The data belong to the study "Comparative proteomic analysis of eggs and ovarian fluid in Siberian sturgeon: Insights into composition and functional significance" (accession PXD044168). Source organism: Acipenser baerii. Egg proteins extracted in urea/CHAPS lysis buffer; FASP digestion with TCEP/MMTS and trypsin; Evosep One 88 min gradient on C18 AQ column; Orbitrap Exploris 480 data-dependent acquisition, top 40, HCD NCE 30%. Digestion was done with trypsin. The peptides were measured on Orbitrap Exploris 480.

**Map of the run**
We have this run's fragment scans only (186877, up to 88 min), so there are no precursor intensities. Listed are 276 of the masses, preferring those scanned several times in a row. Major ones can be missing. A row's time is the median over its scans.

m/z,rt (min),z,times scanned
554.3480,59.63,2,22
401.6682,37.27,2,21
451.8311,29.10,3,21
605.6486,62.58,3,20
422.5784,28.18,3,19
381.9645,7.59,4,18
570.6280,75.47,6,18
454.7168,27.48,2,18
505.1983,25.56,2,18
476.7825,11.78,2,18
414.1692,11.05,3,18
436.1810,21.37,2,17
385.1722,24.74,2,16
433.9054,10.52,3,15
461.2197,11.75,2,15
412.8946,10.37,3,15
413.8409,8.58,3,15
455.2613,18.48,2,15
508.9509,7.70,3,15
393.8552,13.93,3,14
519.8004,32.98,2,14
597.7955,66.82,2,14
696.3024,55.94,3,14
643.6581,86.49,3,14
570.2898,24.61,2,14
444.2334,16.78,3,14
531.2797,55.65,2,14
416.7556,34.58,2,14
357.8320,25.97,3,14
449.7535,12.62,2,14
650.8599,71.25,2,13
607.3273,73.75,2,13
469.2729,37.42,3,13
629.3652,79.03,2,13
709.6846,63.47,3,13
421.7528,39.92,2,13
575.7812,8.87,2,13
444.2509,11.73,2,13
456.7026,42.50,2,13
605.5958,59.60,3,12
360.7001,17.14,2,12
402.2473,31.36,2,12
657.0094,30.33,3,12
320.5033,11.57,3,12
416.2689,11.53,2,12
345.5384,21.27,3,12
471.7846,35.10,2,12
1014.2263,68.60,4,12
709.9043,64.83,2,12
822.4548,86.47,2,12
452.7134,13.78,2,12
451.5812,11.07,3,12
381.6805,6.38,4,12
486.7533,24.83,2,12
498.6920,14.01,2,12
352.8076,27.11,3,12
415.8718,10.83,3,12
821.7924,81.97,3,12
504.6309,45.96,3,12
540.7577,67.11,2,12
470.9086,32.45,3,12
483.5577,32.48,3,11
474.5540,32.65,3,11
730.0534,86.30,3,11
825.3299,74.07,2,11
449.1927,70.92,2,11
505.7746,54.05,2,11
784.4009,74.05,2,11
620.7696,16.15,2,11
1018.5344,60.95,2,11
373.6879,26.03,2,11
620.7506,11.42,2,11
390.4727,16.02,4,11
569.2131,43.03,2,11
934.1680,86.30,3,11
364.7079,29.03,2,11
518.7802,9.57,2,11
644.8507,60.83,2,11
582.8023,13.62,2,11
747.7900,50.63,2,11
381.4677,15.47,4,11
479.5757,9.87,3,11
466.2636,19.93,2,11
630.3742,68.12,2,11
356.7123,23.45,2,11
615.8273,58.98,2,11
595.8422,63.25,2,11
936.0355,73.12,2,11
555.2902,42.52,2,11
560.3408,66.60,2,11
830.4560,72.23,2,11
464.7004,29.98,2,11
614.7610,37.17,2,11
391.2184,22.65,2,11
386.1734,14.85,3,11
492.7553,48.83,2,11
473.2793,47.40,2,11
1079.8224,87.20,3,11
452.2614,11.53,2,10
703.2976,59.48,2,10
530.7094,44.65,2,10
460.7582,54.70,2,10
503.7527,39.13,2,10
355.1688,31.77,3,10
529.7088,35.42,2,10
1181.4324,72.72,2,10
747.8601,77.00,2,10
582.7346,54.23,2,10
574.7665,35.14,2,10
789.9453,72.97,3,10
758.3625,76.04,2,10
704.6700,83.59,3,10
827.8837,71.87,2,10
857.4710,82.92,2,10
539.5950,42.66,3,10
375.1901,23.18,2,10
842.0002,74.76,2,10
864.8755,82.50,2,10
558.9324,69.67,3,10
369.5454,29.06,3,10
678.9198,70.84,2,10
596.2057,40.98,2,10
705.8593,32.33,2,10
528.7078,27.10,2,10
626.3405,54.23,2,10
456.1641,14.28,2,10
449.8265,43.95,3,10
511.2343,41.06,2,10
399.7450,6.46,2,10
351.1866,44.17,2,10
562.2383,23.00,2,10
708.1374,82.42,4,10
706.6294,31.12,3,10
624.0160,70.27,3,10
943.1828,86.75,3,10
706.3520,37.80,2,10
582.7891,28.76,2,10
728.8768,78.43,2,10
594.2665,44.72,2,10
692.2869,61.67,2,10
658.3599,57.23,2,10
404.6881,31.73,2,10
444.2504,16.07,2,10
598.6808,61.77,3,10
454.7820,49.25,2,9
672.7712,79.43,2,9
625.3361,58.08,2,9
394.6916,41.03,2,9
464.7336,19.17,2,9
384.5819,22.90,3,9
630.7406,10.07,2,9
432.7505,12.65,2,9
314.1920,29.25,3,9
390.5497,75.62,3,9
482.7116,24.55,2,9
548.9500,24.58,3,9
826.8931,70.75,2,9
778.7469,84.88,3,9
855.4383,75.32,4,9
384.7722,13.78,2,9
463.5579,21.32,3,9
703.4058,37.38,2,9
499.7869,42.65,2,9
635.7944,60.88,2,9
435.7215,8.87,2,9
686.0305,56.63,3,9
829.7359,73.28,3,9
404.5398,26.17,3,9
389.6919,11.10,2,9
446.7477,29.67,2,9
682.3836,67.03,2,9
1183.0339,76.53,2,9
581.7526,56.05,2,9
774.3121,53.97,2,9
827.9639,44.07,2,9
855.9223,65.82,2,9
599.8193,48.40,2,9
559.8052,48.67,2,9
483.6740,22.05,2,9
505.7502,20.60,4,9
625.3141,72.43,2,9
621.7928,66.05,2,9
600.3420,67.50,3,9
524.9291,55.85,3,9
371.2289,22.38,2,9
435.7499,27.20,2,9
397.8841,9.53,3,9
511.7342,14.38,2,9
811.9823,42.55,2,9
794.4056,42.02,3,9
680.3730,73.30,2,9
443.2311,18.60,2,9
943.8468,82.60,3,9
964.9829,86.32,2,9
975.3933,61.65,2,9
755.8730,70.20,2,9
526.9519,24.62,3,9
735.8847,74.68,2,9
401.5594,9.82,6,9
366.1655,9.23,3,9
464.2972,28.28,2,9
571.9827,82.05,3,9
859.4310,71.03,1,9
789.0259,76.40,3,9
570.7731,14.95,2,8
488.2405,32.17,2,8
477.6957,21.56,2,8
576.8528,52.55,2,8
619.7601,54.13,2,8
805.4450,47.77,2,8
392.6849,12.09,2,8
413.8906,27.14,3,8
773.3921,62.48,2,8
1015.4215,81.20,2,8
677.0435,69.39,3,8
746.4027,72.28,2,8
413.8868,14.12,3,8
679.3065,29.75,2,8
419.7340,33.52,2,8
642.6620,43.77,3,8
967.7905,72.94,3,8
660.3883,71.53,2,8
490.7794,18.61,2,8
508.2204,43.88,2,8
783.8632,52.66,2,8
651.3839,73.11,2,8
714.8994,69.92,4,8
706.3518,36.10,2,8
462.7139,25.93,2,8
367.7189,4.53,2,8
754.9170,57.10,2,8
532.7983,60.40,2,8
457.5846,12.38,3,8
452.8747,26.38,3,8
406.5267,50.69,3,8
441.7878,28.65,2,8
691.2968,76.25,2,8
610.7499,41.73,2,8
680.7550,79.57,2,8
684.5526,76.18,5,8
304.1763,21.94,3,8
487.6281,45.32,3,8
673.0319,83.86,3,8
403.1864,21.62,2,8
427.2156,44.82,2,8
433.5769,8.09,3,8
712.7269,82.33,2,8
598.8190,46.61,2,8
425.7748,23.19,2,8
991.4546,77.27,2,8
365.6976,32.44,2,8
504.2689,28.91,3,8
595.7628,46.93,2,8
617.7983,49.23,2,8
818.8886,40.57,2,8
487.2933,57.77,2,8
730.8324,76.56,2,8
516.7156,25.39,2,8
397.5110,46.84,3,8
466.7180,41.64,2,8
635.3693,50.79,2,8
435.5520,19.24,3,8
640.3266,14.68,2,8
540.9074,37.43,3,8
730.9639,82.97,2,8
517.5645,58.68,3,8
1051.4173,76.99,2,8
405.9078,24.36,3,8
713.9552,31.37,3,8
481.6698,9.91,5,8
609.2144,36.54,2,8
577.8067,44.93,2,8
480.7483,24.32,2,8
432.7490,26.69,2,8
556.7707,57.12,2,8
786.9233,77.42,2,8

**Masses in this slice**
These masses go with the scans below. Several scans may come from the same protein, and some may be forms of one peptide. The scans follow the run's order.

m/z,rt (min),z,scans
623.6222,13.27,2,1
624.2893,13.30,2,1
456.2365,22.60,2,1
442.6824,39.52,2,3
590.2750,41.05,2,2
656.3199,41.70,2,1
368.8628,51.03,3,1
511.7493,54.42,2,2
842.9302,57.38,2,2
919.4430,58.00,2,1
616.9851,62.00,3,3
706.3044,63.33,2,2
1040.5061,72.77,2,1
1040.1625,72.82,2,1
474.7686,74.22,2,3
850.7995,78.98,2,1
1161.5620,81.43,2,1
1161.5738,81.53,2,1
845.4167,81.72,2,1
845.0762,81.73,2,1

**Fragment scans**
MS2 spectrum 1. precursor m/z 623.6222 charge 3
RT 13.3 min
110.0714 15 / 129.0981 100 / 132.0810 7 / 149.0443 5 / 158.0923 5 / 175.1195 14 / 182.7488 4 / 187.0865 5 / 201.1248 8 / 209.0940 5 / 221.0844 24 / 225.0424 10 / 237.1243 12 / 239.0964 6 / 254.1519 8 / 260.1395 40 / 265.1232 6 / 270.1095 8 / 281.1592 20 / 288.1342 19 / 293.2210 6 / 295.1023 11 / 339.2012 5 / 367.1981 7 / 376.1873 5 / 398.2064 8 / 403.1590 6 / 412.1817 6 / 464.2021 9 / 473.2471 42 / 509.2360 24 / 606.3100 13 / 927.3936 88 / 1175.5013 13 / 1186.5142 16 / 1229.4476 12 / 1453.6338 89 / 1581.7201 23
Possible peptides:
* TWKPGDKEPC[Methylthio]AHPNSR, fairly high
Source protein: phosphoenolpyruvate carboxykinase (GTP) (A0A0C4FY41, Acipenser baerii)
Peak identities: 110.0714 immonium H, 158.0923 y1-NH3, 175.1195 y1, 237.1243 y4++, 260.1395 a2, 270.1095 int PGD, 288.1342 b2, 398.2064 b7-H2O++, 464.2021 y8++, 473.2471 y4, 927.3936 y8, 1453.6338 y13, 1581.7201 y14

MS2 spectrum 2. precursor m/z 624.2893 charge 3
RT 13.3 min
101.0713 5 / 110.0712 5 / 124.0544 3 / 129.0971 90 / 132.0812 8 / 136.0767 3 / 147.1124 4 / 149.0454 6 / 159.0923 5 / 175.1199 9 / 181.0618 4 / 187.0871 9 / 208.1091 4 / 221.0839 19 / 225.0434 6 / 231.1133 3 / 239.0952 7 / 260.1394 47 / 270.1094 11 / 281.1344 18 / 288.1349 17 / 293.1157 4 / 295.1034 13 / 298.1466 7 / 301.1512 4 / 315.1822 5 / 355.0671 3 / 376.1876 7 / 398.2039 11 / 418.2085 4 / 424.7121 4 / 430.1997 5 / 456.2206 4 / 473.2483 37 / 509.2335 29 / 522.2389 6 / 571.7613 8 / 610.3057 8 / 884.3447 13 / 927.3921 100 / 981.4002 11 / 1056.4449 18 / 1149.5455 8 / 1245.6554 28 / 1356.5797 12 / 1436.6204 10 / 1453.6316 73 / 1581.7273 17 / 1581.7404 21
Possible peptides:
* TWKPGDKEPC[Methylthio]AHPNSR with an M+2 precursor, high
Source protein: phosphoenolpyruvate carboxykinase (GTP) (A0A0C4FY41, Acipenser baerii)
Peak identities: 110.0712 immonium H, 159.0923 immonium W, 175.1199 y1, 260.1394 a2, 270.1094 int PGD, 288.1349 b2, 301.1512 int GDK, 315.1822 int WK, 398.2039 int KPGD, 456.2206 y4-NH3, 473.2483 y4, 610.3057 y5, 927.3921 y8, 1056.4449 y9, 1356.5797 y12, 1453.6316 y13, 1581.7273 y14

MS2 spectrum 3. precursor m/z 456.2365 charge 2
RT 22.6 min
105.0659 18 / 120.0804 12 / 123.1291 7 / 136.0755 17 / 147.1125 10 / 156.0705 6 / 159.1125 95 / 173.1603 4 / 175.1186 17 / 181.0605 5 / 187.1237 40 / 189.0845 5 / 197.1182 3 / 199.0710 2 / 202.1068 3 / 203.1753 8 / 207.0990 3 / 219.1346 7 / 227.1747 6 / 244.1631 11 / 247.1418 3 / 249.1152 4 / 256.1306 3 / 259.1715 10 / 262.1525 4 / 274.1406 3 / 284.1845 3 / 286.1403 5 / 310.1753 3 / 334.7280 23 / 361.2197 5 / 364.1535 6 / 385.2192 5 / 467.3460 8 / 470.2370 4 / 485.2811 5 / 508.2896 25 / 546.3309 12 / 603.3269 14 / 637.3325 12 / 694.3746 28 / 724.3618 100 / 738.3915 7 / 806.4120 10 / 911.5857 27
Possible peptides:
* SVSEFVSR with an M+1 precursor, high
Source protein: phosphoenolpyruvate carboxykinase (GTP) (A0A0C4FY41, Acipenser baerii)
Peak identities: 120.0804 immonium F, 159.1125 a2, 175.1186 y1, 256.1306 b3-H2O, 262.1525 y2, 274.1406 b3, 361.2197 y3, 364.1535 int SEF, 508.2896 y4, 637.3325 y5, 724.3618 y6, 806.4120 y7-NH3

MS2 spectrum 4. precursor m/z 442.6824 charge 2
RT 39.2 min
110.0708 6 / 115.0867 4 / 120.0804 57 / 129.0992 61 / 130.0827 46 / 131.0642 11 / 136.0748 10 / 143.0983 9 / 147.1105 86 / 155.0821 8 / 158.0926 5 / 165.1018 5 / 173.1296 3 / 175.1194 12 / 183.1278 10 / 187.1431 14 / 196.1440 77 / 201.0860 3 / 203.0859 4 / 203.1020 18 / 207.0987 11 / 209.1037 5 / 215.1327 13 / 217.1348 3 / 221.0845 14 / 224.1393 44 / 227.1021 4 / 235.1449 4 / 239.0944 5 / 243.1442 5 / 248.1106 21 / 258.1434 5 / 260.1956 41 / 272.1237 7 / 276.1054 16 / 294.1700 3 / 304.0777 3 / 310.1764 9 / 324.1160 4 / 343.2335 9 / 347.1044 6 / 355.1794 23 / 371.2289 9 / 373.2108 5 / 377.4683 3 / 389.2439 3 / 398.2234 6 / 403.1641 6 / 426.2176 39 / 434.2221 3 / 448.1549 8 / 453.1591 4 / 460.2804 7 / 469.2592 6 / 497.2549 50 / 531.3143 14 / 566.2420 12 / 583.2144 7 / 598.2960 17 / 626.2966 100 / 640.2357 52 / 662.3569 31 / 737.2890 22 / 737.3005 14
Possible peptides:
* FPGC[Methylthio]MAGR, fairly high
Source protein: phosphoenolpyruvate carboxykinase (GTP) (A0A0C4FY41, Acipenser baerii)
Peak identities: 120.0804 immonium F, 158.0926 y1-NH3, 175.1194 y1, 217.1348 a2, 434.2221 y4, 583.2144 y5, 640.2357 y6, 737.2890 y7

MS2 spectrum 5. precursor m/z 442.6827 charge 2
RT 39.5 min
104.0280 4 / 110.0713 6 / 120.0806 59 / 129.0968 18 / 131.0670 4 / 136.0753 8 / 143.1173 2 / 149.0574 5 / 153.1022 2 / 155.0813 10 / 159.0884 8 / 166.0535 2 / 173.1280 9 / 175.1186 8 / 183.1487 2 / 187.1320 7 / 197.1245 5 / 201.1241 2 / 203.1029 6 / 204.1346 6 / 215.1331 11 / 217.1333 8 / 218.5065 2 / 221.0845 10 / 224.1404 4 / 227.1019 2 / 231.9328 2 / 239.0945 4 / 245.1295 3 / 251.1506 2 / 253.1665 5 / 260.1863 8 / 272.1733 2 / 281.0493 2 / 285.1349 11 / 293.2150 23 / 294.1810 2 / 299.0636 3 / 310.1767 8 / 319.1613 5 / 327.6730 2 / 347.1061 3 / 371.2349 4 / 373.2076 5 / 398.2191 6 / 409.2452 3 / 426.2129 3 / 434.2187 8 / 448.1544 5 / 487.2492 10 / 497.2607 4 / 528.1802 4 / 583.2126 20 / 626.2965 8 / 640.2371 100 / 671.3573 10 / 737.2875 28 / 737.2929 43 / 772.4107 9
The same precursor as scan 4 and at about the same time. Shared peaks include scan 4's y1, y4, y5, y6 and y7.
Possible peptides:
* FPGC[Methylthio]MAGR, high
Source protein: phosphoenolpyruvate carboxykinase (GTP) (A0A0C4FY41, Acipenser baerii)
Peak identities: 120.0806 immonium F, 155.0813 int PG, 175.1186 y1, 217.1333 a2, 245.1295 b2, 434.2187 y4, 583.2126 y5, 640.2371 y6, 737.2875 y7

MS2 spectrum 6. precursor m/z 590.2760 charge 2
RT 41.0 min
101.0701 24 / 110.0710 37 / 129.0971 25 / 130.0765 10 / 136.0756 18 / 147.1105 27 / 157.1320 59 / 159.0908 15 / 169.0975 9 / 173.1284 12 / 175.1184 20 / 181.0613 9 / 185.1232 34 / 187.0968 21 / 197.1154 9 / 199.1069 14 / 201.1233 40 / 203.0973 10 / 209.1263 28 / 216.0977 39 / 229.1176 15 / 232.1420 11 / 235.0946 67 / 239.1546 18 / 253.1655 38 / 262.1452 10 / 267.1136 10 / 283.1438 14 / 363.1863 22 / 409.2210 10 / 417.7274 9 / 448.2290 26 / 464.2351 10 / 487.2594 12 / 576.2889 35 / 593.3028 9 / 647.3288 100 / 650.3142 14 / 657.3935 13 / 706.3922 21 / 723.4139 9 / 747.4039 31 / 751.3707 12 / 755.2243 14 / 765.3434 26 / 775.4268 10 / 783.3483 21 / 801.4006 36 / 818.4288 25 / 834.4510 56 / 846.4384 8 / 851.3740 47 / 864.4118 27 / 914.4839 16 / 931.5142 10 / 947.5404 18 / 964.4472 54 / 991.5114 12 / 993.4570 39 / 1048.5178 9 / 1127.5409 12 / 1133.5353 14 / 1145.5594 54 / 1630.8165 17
Possible peptides:
* SQLGNWMSEK, fairly high
Source protein: phosphoenolpyruvate carboxykinase (GTP) (A0A0C4FY41, Acipenser baerii)
Peak identities: 101.0701 immonium Q, 147.1105 y1, 159.0908 immonium W, 216.0977 b2, 363.1863 y3, 851.3740 y7, 964.4472 y8

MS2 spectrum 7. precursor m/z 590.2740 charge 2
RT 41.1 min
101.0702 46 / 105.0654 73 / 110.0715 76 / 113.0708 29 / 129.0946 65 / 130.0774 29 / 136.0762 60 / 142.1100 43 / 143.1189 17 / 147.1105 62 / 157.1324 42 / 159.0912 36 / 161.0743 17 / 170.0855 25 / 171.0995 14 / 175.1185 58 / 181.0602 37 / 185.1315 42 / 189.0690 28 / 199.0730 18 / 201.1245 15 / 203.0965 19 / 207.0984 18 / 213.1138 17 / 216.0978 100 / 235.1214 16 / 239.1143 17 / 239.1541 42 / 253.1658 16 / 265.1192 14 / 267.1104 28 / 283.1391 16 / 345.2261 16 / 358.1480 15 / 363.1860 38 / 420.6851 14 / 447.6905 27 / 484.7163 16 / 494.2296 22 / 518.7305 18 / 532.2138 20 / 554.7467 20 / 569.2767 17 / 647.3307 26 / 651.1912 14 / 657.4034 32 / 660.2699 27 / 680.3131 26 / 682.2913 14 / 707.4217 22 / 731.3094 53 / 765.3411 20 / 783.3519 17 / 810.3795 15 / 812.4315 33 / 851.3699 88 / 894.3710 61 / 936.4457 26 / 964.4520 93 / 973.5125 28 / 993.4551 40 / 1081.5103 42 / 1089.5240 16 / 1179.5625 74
Same precursor as scan 6 and at about the same time. The peaks in common include that scan's b2, y1, y3, y7 and y8.
Possible peptides:
* SQLGNWMSEK, high
Source protein: phosphoenolpyruvate carboxykinase (GTP) (A0A0C4FY41, Acipenser baerii)
Peak identities: 101.0702 immonium Q, 147.1105 y1, 159.0912 immonium W, 199.0730 b2-NH3, 216.0978 b2, 358.1480 int GNW, 363.1860 y3, 494.2296 y4, 680.3131 y5, 851.3699 y7, 964.4520 y8

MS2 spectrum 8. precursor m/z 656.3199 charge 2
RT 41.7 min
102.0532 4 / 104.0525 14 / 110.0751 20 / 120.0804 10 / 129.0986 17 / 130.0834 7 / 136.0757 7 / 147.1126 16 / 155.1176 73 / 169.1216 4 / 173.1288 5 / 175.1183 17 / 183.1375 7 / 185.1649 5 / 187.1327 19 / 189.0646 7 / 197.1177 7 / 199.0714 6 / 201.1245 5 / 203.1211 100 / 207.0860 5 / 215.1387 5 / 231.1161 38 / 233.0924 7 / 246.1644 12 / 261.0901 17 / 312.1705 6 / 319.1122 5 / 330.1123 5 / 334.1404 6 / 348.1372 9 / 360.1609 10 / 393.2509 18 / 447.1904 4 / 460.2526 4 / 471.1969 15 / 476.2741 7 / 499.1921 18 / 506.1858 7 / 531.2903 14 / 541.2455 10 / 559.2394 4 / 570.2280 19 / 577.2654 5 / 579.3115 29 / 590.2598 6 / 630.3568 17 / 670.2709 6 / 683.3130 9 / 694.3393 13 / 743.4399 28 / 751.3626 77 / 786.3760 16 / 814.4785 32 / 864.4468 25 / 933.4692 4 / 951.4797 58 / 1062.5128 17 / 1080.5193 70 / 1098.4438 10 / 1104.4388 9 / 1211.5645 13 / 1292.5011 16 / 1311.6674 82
Possible peptides:
* VMESLGDGEFVK with an M+1 precursor, high
Source protein: phosphoenolpyruvate carboxykinase (GTP) (A0A0C4FY41, Acipenser baerii)
Peak identities: 104.0525 immonium M, 120.0804 immonium F, 147.1126 y1, 173.1288 int SL-CO, 201.1245 int SL, 203.1211 a2, 231.1161 b2, 261.0901 int ME, 334.1404 int GEF, 360.1609 b3, 393.2509 y3, 447.1904 b4, 579.3115 y5, 694.3393 y6, 751.3626 y7, 864.4468 y8, 933.4692 y9-H2O, 951.4797 y9, 1062.5128 y10-H2O, 1080.5193 y10, 1211.5645 y11

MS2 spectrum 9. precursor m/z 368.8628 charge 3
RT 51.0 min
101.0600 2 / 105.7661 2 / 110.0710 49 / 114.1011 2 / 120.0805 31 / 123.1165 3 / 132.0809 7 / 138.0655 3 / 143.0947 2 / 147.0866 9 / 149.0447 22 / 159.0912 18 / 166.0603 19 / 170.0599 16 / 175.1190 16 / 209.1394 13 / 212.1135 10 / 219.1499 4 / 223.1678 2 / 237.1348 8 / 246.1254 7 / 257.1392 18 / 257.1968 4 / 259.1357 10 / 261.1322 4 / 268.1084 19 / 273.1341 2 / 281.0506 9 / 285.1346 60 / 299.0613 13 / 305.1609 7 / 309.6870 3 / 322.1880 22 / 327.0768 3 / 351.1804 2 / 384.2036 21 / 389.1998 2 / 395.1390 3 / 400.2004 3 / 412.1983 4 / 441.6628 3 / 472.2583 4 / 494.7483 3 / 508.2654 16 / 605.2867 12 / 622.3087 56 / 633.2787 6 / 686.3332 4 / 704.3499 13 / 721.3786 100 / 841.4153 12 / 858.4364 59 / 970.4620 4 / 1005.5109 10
Possible peptides:
* VFHVNWFR, high
Source protein: a variant or close relative of phosphoenolpyruvate carboxykinase (GTP) (A0A0C4FY41, Acipenser baerii)
Peak identities: 110.0710 immonium H, 120.0805 immonium F, 159.0912 immonium W, 175.1190 y1, 209.1394 int HV-CO, 219.1499 a2, 237.1348 int HV, 246.1254 y3-NH3++, 257.1392 int FH-CO, 285.1346 int FH, 305.1609 y2-NH3, 322.1880 y2, 351.1804 int HVN, 384.2036 b3, 400.2004 int VNW, 494.7483 y7-NH3++, 508.2654 y3, 605.2867 y4-NH3, 622.3087 y4, 704.3499 y5-NH3, 721.3786 y5, 841.4153 y6-NH3, 858.4364 y6, 1005.5109 y7

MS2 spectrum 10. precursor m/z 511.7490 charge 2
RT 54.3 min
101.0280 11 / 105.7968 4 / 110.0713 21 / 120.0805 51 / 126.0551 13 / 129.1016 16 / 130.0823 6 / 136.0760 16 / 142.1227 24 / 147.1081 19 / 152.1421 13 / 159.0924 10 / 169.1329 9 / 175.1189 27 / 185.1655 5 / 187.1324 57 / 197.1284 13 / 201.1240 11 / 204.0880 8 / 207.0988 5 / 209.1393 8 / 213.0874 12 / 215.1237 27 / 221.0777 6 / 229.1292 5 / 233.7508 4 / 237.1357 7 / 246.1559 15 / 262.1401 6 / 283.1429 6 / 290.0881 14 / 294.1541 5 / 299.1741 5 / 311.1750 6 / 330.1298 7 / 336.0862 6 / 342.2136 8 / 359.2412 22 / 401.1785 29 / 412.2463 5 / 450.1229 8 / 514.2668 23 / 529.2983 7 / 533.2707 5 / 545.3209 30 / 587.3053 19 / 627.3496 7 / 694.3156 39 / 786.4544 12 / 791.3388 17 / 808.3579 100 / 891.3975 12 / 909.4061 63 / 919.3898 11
Possible peptides:
* LTNC[Methylthio]WLAR, high
Source protein: phosphoenolpyruvate carboxykinase (GTP) (A0A0C4FY41, Acipenser baerii)
Peak identities: 159.0924 immonium W, 175.1189 y1, 197.1284 b2-H2O, 229.1292 y2-NH3, 246.1559 y2, 311.1750 b3-H2O, 336.0862 int C[Methylthio]W, 342.2136 y3-NH3, 359.2412 y3, 450.1229 int NC[Methylthio]W, 545.3209 y4, 694.3156 y5, 791.3388 y6-NH3, 808.3579 y6, 891.3975 y7-H2O, 909.4061 y7

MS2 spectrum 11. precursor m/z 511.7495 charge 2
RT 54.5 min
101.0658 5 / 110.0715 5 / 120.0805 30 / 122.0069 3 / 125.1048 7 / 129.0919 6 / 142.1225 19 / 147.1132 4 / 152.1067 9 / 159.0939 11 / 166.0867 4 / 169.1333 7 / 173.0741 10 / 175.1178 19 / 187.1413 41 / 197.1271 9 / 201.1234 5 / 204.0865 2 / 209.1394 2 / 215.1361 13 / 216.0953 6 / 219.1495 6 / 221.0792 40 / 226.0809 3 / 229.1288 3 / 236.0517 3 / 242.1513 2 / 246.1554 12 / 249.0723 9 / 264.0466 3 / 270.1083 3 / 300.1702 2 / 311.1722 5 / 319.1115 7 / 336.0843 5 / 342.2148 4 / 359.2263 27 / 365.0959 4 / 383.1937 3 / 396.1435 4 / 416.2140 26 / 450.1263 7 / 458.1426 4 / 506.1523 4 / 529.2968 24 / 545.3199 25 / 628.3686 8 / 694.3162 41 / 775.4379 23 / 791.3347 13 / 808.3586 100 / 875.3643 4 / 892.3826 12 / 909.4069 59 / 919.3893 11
The same precursor as scan 10 and at about the same time. Shared peaks include scan 10's y1, y2, y4, y5, y6 and y7.
Possible peptides:
* LTNC[Methylthio]WLAR, high
Source protein: phosphoenolpyruvate carboxykinase (GTP) (A0A0C4FY41, Acipenser baerii)
Peak identities: 159.0939 immonium W, 175.1178 y1, 187.1413 a2, 197.1271 b2-H2O, 215.1361 b2, 229.1288 y2-NH3, 236.0517 int NC[Methylthio]-CO, 246.1554 y2, 264.0466 int NC[Methylthio], 300.1702 int WL, 311.1722 b3-H2O, 336.0843 int C[Methylthio]W, 342.2148 y3-NH3, 365.0959 int TNC[Methylthio], 450.1263 int NC[Methylthio]W, 545.3199 y4, 694.3162 y5, 791.3347 y6-NH3, 808.3586 y6, 892.3826 y7-NH3, 909.4069 y7

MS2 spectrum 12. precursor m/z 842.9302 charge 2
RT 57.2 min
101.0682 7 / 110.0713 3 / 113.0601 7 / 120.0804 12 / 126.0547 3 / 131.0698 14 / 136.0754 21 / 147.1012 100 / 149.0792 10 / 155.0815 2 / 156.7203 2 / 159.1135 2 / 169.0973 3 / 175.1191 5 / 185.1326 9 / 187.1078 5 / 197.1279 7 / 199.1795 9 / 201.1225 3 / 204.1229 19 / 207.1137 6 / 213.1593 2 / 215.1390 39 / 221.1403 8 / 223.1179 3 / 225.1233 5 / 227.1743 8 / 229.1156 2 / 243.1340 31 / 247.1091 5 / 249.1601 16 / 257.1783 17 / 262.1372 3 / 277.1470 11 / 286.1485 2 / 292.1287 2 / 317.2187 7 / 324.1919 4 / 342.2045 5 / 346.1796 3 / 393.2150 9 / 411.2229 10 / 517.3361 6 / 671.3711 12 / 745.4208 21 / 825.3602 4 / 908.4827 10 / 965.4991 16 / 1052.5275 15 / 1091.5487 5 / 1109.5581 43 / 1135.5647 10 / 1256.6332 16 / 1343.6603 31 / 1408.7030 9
Possible peptides:
* EIVSFGSGYGGNSLLGK, high
Source protein: phosphoenolpyruvate carboxykinase (GTP) (A0A0C4FY41, Acipenser baerii)
Peak identities: 120.0804 immonium F, 136.0754 immonium Y, 187.1078 y2-NH3, 199.1795 int LL-CO, 201.1225 int SL, 213.1593 int IV, 215.1390 a2, 225.1233 b2-H2O, 227.1743 int LL, 243.1340 b2, 292.1287 int SFG, 317.2187 y3, 324.1919 b3-H2O, 342.2045 b3, 411.2229 b4-H2O, 517.3361 y5, 671.3711 y7-NH3, 745.4208 y8, 908.4827 y9, 965.4991 y10, 1052.5275 y11, 1091.5487 y12-H2O, 1109.5581 y12, 1256.6332 y13, 1343.6603 y14

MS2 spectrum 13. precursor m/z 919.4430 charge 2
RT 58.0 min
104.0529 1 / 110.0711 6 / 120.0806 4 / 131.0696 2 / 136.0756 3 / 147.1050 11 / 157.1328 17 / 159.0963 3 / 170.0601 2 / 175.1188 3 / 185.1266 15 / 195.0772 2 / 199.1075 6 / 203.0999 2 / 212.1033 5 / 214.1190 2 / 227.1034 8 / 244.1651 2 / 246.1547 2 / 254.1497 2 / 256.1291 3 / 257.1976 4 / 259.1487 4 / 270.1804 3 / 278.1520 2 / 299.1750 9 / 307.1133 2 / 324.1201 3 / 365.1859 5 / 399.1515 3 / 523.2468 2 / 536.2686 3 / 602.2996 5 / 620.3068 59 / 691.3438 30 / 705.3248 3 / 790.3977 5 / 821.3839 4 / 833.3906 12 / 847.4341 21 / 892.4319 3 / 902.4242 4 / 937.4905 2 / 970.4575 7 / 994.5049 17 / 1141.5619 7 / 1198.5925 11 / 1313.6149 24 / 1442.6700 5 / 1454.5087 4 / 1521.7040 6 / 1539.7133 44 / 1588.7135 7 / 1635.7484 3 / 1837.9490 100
Possible peptides:
* AINPEN[Deamidated]GFFGVAPGTSMK, high
Source protein: phosphoenolpyruvate carboxykinase (GTP) (A0A0C4FY41, Acipenser baerii)
Peak identities: 104.0529 immonium M, 120.0806 immonium F, 157.1328 a2, 185.1266 b2, 199.1075 int PE-CO, 212.1033 int NP, 227.1034 int PE, 256.1291 int PGT, 278.1520 y2, 299.1750 b3, 365.1859 y3, 399.1515 int PEN[Deamidated]G, 523.2468 y5, 602.2996 y6-H2O, 620.3068 y6, 691.3438 y7, 790.3977 y8, 847.4341 y9, 994.5049 y10, 1141.5619 y11, 1198.5925 y12, 1313.6149 y13, 1442.6700 y14, 1521.7040 y15-H2O, 1539.7133 y15, 1635.7484 y16-H2O

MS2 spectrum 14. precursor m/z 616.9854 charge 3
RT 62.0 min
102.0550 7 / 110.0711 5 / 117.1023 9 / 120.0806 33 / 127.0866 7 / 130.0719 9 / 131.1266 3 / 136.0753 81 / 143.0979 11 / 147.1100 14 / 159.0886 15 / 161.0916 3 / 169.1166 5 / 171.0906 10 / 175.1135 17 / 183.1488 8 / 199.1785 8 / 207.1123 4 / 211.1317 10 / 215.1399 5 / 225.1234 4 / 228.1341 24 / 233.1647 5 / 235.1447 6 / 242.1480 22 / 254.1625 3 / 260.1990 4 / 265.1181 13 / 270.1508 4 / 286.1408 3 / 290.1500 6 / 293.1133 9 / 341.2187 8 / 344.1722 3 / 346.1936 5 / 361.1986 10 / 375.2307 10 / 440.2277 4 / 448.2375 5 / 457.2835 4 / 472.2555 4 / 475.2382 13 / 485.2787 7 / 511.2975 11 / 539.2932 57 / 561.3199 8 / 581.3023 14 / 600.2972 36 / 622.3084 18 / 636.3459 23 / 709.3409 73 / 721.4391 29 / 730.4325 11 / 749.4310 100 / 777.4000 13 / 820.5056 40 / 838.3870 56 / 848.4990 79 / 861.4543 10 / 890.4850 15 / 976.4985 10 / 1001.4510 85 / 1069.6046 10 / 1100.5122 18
Possible peptides:
* RPEGVPLVYESFNWR, high
Source protein: phosphoenolpyruvate carboxykinase (GTP) (A0A0C4FY41, Acipenser baerii)
Peak identities: 102.0550 immonium E, 120.0806 immonium F, 136.0753 immonium Y, 254.1625 b2, 265.1181 int YE-CO, 270.1508 b5++, 286.1408 int EGV, 293.1133 int YE, 344.1722 y2-NH3, 361.1986 y2, 440.2277 b4, 475.2382 y3, 511.2975 a5, 539.2932 b5, 622.3084 y4, 636.3459 b6, 709.3409 y5, 721.4391 a7, 749.4310 b7, 820.5056 a8, 838.3870 y6, 848.4990 b8, 1001.4510 y7, 1100.5122 y8

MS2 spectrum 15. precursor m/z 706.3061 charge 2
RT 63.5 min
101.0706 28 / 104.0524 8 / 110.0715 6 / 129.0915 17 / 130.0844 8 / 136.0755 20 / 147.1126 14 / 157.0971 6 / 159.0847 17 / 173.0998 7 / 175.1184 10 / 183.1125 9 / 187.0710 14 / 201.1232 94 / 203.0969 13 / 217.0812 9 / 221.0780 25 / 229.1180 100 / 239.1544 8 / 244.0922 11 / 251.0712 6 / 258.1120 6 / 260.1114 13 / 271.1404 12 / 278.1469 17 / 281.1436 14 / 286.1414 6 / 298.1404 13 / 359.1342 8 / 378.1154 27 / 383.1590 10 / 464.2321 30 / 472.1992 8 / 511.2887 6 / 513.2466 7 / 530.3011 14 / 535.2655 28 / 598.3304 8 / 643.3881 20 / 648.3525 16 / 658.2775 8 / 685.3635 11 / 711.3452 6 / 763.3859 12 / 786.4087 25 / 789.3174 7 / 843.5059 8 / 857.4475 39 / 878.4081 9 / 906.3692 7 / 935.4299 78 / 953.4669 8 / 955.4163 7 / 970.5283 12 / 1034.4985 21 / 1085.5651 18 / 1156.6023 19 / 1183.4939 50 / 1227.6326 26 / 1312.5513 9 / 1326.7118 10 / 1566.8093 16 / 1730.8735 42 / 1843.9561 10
Possible peptides:
* VEC[Methylthio]VGDDIAWMK, high
Source protein: phosphoenolpyruvate carboxykinase (GTP) (A0A0C4FY41, Acipenser baerii)
Peak identities: 104.0524 immonium M, 130.0844 y1-NH3, 147.1126 y1, 157.0971 int VG, 201.1232 a2, 229.1180 b2, 378.1154 b3, 464.2321 y3, 535.2655 y4, 648.3525 y5, 763.3859 y6, 878.4081 y7, 935.4299 y8, 1034.4985 y9, 1183.4939 y10

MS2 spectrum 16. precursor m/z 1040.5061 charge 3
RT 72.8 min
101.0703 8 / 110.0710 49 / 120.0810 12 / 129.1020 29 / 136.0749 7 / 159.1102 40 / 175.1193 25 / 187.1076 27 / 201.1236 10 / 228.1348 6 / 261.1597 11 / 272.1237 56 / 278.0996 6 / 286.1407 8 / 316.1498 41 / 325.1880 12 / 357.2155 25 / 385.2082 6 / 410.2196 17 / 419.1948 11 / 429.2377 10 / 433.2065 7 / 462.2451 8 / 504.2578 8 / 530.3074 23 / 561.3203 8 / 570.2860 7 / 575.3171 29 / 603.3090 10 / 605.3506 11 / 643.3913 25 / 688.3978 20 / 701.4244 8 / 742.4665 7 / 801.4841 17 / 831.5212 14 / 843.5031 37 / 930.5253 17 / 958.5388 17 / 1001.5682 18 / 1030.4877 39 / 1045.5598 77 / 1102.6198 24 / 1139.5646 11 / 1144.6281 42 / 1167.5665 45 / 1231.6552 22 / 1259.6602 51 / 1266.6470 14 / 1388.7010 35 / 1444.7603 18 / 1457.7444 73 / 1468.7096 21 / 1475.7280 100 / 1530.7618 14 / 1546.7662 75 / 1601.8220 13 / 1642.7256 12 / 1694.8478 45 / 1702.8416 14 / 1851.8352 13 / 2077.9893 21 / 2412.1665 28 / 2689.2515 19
Possible peptides:
* SVELC[Methylthio]KPAGVHVC[Methylthio]TGSPEETAEILGTLER with an M+2 precursor, fairly high
Source protein: phosphoenolpyruvate carboxykinase (GTP) (A0A0C4FY41, Acipenser baerii)
Peak identities: 110.0710 immonium H, 159.1102 a2, 175.1193 y1, 187.1076 b2, 228.1348 int AGV, 316.1498 b3, 325.1880 int PAGV, 429.2377 b4, 462.2451 int PAGVH, 575.3171 y5, 688.3978 y6, 801.4841 y7, 930.5253 y8, 1001.5682 y9, 1030.4877 b10, 1102.6198 y10, 1139.5646 a11, 1167.5665 b11, 1231.6552 y11, 1266.6470 b12, 1457.7444 y13, 1601.8220 y15, 1642.7256 b16-H2O, 1702.8416 y16, 1851.8352 y17, 2412.1665 y23, 2689.2515 y25

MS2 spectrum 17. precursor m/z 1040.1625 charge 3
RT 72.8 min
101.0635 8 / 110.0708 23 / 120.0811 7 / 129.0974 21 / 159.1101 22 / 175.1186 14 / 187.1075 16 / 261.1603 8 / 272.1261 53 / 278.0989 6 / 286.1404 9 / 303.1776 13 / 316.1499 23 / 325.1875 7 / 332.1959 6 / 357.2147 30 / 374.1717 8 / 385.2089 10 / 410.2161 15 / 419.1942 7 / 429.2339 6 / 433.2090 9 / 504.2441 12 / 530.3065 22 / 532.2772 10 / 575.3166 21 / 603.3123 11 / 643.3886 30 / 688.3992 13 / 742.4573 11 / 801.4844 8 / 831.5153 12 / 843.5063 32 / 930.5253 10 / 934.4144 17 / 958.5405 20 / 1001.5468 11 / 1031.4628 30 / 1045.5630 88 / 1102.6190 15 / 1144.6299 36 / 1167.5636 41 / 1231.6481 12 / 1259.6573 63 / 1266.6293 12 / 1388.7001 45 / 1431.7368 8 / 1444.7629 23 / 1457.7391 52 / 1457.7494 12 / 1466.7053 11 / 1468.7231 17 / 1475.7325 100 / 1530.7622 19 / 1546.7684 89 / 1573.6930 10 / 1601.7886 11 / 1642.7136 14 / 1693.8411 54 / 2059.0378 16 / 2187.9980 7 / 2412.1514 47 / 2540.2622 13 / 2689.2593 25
Possible peptides:
* SVELC[Methylthio]KPAGVHVC[Methylthio]TGSPEETAEILGTLER with an M+1 precursor, high
Source protein: phosphoenolpyruvate carboxykinase (GTP) (A0A0C4FY41, Acipenser baerii)
Peak identities: 110.0708 immonium H, 159.1101 a2, 175.1186 y1, 187.1075 b2, 316.1499 b3, 325.1875 int PAGV, 429.2339 b4, 575.3166 y5, 688.3992 y6, 801.4844 y7, 930.5253 y8, 1102.6190 y10, 1167.5636 b11, 1231.6481 y11, 1266.6293 b12, 1457.7494 y13, 1573.6930 b15, 1601.7886 y15, 1642.7136 b16-H2O, 2412.1514 y23, 2540.2622 y24, 2689.2593 y25

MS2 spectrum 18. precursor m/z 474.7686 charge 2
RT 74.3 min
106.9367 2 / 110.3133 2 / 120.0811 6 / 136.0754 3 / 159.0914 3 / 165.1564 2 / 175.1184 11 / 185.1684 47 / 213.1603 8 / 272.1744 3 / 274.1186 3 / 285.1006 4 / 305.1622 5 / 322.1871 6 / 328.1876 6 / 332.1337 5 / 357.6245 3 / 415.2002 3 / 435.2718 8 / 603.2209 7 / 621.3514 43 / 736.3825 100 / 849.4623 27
Possible peptides:
* VLDWIFR, high
Source protein: phosphoenolpyruvate carboxykinase (GTP) (A0A0C4FY41, Acipenser baerii)
Peak identities: 120.0811 immonium F, 159.0914 immonium W, 175.1184 y1, 213.1603 b2, 305.1622 y2-NH3, 322.1871 y2, 328.1876 b3, 415.2002 int LDW, 435.2718 y3, 621.3514 y4, 736.3825 y5, 849.4623 y6

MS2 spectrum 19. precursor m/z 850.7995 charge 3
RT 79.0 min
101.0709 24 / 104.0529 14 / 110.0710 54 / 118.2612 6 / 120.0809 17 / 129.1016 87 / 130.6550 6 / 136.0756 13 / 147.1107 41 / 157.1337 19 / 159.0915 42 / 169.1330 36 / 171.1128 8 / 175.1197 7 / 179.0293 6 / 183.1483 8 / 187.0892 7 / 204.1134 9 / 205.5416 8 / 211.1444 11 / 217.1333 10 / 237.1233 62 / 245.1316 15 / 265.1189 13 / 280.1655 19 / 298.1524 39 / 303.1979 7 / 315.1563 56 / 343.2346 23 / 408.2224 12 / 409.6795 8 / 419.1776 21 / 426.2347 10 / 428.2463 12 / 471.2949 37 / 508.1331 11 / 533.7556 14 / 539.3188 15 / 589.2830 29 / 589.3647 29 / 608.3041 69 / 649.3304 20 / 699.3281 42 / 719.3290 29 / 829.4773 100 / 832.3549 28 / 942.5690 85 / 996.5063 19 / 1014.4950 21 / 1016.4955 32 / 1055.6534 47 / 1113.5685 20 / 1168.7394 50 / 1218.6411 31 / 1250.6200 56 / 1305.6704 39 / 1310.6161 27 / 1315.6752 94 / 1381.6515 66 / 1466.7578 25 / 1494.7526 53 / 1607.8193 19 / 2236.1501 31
Possible peptides:
* IAKDEGWLAEHMLILGLTSPAGVK with an M+1 precursor, fairly high
Source protein: phosphoenolpyruvate carboxykinase (GTP) (A0A0C4FY41, Acipenser baerii)
Peak identities: 104.0529 immonium M, 110.0710 immonium H, 129.1016 y1-H2O, 147.1107 y1, 157.1337 a2, 159.0915 immonium W, 171.1128 int LG, 245.1316 int ML, 303.1979 y3, 428.2463 b4, 471.2949 y5, 829.4773 y9, 942.5690 y10, 1055.6534 y11, 1113.5685 b10, 1168.7394 y12, 1218.6411 y23++, 1250.6200 b11, 1381.6515 b12, 1494.7526 b13, 1607.8193 b14

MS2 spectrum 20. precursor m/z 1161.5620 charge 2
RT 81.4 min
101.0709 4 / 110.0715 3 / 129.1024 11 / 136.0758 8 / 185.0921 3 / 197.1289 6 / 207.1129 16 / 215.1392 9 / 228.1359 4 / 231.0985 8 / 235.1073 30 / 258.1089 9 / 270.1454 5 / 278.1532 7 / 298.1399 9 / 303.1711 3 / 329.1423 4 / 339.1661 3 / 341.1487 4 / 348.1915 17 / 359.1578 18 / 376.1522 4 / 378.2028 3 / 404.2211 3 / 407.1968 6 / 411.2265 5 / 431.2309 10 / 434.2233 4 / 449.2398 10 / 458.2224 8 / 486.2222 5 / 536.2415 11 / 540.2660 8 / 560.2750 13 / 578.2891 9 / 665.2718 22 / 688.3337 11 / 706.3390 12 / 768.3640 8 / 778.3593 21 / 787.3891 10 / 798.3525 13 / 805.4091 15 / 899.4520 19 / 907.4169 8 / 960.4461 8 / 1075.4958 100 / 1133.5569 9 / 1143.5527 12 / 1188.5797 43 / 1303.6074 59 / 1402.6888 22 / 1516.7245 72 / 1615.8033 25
Possible peptides:
* AYLTEQVNVDLPAEIEEEMK with an M+1 precursor, high
Source protein: phosphoenolpyruvate carboxykinase (GTP) (A0A0C4FY41, Acipenser baerii)
Peak identities: 101.0709 immonium Q, 129.1024 y1-H2O, 136.0758 immonium Y, 197.1289 int LT-H2O, 207.1129 a2, 215.1392 int LT, 228.1359 int QV, 231.0985 int TE, 235.1073 b2, 258.1089 int EQ, 278.1532 y2, 298.1399 int PAE, 348.1915 b3, 359.1578 int TEQ, 378.2028 int YLT, 407.1968 y3, 411.2265 int LPAE, 431.2309 b4-H2O, 449.2398 b4, 458.2224 int TEQV, 536.2415 y4, 540.2660 int PAEIE, 560.2750 b5-H2O, 578.2891 b5, 665.2718 y5, 688.3337 b6-H2O, 706.3390 b6, 778.3593 y6, 787.3891 b7-H2O, 805.4091 b7, 907.4169 y7, 960.4461 y8-H2O, 1075.4958 y9, 1133.5569 b10, 1188.5797 y10, 1303.6074 y11, 1402.6888 y12, 1516.7245 y13, 1615.8033 y14

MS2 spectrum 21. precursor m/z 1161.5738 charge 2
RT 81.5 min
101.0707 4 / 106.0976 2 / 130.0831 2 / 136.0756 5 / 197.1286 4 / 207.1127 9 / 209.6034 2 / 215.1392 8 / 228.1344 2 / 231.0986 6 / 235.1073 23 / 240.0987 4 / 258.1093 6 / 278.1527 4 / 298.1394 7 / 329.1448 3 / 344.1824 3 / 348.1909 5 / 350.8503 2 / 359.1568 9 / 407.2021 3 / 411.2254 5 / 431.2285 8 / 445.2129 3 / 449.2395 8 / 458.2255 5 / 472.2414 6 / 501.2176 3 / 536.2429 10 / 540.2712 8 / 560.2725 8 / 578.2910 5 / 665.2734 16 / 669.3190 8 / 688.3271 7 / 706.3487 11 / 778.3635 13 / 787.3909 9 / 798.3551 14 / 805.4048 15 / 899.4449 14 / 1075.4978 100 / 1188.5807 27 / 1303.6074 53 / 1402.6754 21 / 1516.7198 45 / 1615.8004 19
Possible peptides:
* AYLTEQVNVDLPAEIEEEMK with an M+1 precursor, fairly high
Source protein: phosphoenolpyruvate carboxykinase (GTP) (A0A0C4FY41, Acipenser baerii)
Peak identities: 101.0707 immonium Q, 136.0756 immonium Y, 197.1286 int LT-H2O, 207.1127 a2, 215.1392 int LT, 228.1344 int QV, 231.0986 int TE, 235.1073 b2, 240.0987 int EQ-H2O, 258.1093 int EQ, 278.1527 y2, 298.1394 int PAE, 329.1448 int NVD, 344.1824 int LTE, 348.1909 b3, 359.1568 int TEQ, 411.2254 int LPAE, 431.2285 b4-H2O, 449.2395 b4, 458.2255 int TEQV, 472.2414 int LTEQ, 501.2176 int EIEE, 536.2429 y4, 560.2725 b5-H2O, 688.3271 b6-H2O, 778.3635 y6, 787.3909 b7-H2O, 805.4048 b7, 1075.4978 y9, 1188.5807 y10, 1303.6074 y11, 1402.6754 y12, 1516.7198 y13, 1615.8004 y14

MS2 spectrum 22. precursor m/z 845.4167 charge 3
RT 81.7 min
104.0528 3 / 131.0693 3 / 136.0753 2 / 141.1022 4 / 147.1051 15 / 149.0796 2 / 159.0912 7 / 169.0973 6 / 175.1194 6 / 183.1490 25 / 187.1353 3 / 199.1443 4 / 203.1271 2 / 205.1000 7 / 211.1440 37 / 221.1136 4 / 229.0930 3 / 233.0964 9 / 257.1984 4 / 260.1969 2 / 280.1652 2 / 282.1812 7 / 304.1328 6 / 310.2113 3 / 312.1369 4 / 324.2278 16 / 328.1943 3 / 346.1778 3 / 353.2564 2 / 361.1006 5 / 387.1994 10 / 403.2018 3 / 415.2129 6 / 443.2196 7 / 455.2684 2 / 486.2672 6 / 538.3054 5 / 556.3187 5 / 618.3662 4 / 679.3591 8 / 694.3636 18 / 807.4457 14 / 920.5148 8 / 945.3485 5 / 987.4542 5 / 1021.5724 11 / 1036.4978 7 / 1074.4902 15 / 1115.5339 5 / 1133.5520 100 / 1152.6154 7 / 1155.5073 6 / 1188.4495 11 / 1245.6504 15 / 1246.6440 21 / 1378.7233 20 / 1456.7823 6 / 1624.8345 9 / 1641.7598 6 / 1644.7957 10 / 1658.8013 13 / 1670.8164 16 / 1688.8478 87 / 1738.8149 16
Possible peptides:
* APLVNNWPC[Methylthio]NPEMTLIAHVPDR with an M+1 precursor, fairly high
Source protein: phosphoenolpyruvate carboxykinase (GTP) (A0A0C4FY41, Acipenser baerii)
Peak identities: 104.0528 immonium M, 141.1022 a2, 159.0912 immonium W, 169.0973 b2, 175.1194 y1, 282.1812 b3, 310.2113 int PLV, 346.1778 int MTL, 361.1006 int PC[Methylthio]N, 387.1994 y3, 486.2672 y4, 694.3636 y6, 807.4457 y7, 1021.5724 y9, 1152.6154 y10, 1155.5073 b10, 1378.7233 y12, 1641.7598 y14, 1738.8149 y15

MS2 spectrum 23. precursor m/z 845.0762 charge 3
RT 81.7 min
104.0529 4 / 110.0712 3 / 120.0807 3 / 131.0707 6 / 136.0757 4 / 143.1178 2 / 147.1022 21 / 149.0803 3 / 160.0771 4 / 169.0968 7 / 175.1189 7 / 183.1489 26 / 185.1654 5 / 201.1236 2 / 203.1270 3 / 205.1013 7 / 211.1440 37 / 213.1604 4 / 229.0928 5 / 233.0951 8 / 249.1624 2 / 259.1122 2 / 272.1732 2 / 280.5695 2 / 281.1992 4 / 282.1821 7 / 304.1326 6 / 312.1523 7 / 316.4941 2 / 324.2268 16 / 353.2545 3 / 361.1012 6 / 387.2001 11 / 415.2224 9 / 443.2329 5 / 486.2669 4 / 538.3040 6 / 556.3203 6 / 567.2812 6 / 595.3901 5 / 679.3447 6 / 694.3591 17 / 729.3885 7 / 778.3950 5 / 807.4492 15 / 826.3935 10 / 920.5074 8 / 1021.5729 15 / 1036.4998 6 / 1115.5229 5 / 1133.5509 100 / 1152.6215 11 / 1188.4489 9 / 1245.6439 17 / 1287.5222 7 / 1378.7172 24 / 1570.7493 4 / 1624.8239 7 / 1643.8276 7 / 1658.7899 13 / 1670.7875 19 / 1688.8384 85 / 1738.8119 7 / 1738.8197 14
Possible peptides:
* APLVNNWPC[Methylthio]NPEMTLIAHVPDR, high
Source protein: phosphoenolpyruvate carboxykinase (GTP) (A0A0C4FY41, Acipenser baerii)
Peak identities: 104.0529 immonium M, 110.0712 immonium H, 169.0968 b2, 175.1189 y1, 282.1821 b3, 387.2001 y3, 486.2669 y4, 694.3591 y6, 778.3950 b7-NH3, 807.4492 y7, 1021.5729 y9, 1152.6215 y10, 1378.7172 y12, 1738.8119 y15
Likely co-fragmented peptide: MTPILPDSTDMNILK (2+, m/z 844.93): 233.0951 b2, 443.2329 b4, 556.3203 b5, 1036.4998 y9, 1133.5509 y10

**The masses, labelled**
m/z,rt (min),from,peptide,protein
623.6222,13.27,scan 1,TWKPGDKEPC[Methylthio]AHPNSR,phosphoenolpyruvate carboxykinase (GTP) (A0A0C4FY41)
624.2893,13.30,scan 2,TWKPGDKEPC[Methylthio]AHPNSR with an M+2 precursor,phosphoenolpyruvate carboxykinase (GTP) (A0A0C4FY41)
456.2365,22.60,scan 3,SVSEFVSR with an M+1 precursor,phosphoenolpyruvate carboxykinase (GTP) (A0A0C4FY41)
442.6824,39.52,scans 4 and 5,FPGC[Methylthio]MAGR,phosphoenolpyruvate carboxykinase (GTP) (A0A0C4FY41)
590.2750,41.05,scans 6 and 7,SQLGNWMSEK,phosphoenolpyruvate carboxykinase (GTP) (A0A0C4FY41)
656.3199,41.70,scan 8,VMESLGDGEFVK with an M+1 precursor,phosphoenolpyruvate carboxykinase (GTP) (A0A0C4FY41)
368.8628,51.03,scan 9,VFHVNWFR,a variant or close relative of phosphoenolpyruvate carboxykinase (GTP) (A0A0C4FY41)
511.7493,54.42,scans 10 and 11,LTNC[Methylthio]WLAR,phosphoenolpyruvate carboxykinase (GTP) (A0A0C4FY41)
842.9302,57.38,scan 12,EIVSFGSGYGGNSLLGK,phosphoenolpyruvate carboxykinase (GTP) (A0A0C4FY41)
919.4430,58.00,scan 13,AINPEN[Deamidated]GFFGVAPGTSMK,phosphoenolpyruvate carboxykinase (GTP) (A0A0C4FY41)
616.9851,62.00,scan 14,RPEGVPLVYESFNWR,phosphoenolpyruvate carboxykinase (GTP) (A0A0C4FY41)
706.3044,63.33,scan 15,VEC[Methylthio]VGDDIAWMK,phosphoenolpyruvate carboxykinase (GTP) (A0A0C4FY41)
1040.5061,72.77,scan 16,SVELC[Methylthio]KPAGVHVC[Methylthio]TGSPEETAEILGTLER with an M+2 precursor,phosphoenolpyruvate carboxykinase (GTP) (A0A0C4FY41)
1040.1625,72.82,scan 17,SVELC[Methylthio]KPAGVHVC[Methylthio]TGSPEETAEILGTLER with an M+1 precursor,phosphoenolpyruvate carboxykinase (GTP) (A0A0C4FY41)
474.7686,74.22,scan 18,VLDWIFR,phosphoenolpyruvate carboxykinase (GTP) (A0A0C4FY41)
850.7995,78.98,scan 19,IAKDEGWLAEHMLILGLTSPAGVK with an M+1 precursor,phosphoenolpyruvate carboxykinase (GTP) (A0A0C4FY41)
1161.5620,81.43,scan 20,AYLTEQVNVDLPAEIEEEMK with an M+1 precursor,phosphoenolpyruvate carboxykinase (GTP) (A0A0C4FY41)
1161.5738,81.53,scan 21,AYLTEQVNVDLPAEIEEEMK with an M+1 precursor,phosphoenolpyruvate carboxykinase (GTP) (A0A0C4FY41)
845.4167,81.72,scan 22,APLVNNWPC[Methylthio]NPEMTLIAHVPDR with an M+1 precursor,phosphoenolpyruvate carboxykinase (GTP) (A0A0C4FY41)
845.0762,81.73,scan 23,APLVNNWPC[Methylthio]NPEMTLIAHVPDR,phosphoenolpyruvate carboxykinase (GTP) (A0A0C4FY41)

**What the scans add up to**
- Scans 1, 2, 3, 4, 5, 6, 7, 8, 9, 10, 11, 12, 13, 14, 15, 16, 17, 18, 19, 20, 21, 22 and 23: 16 peptides of phosphoenolpyruvate carboxykinase (GTP) (A0A0C4FY41, Acipenser baerii) or of its close relatives.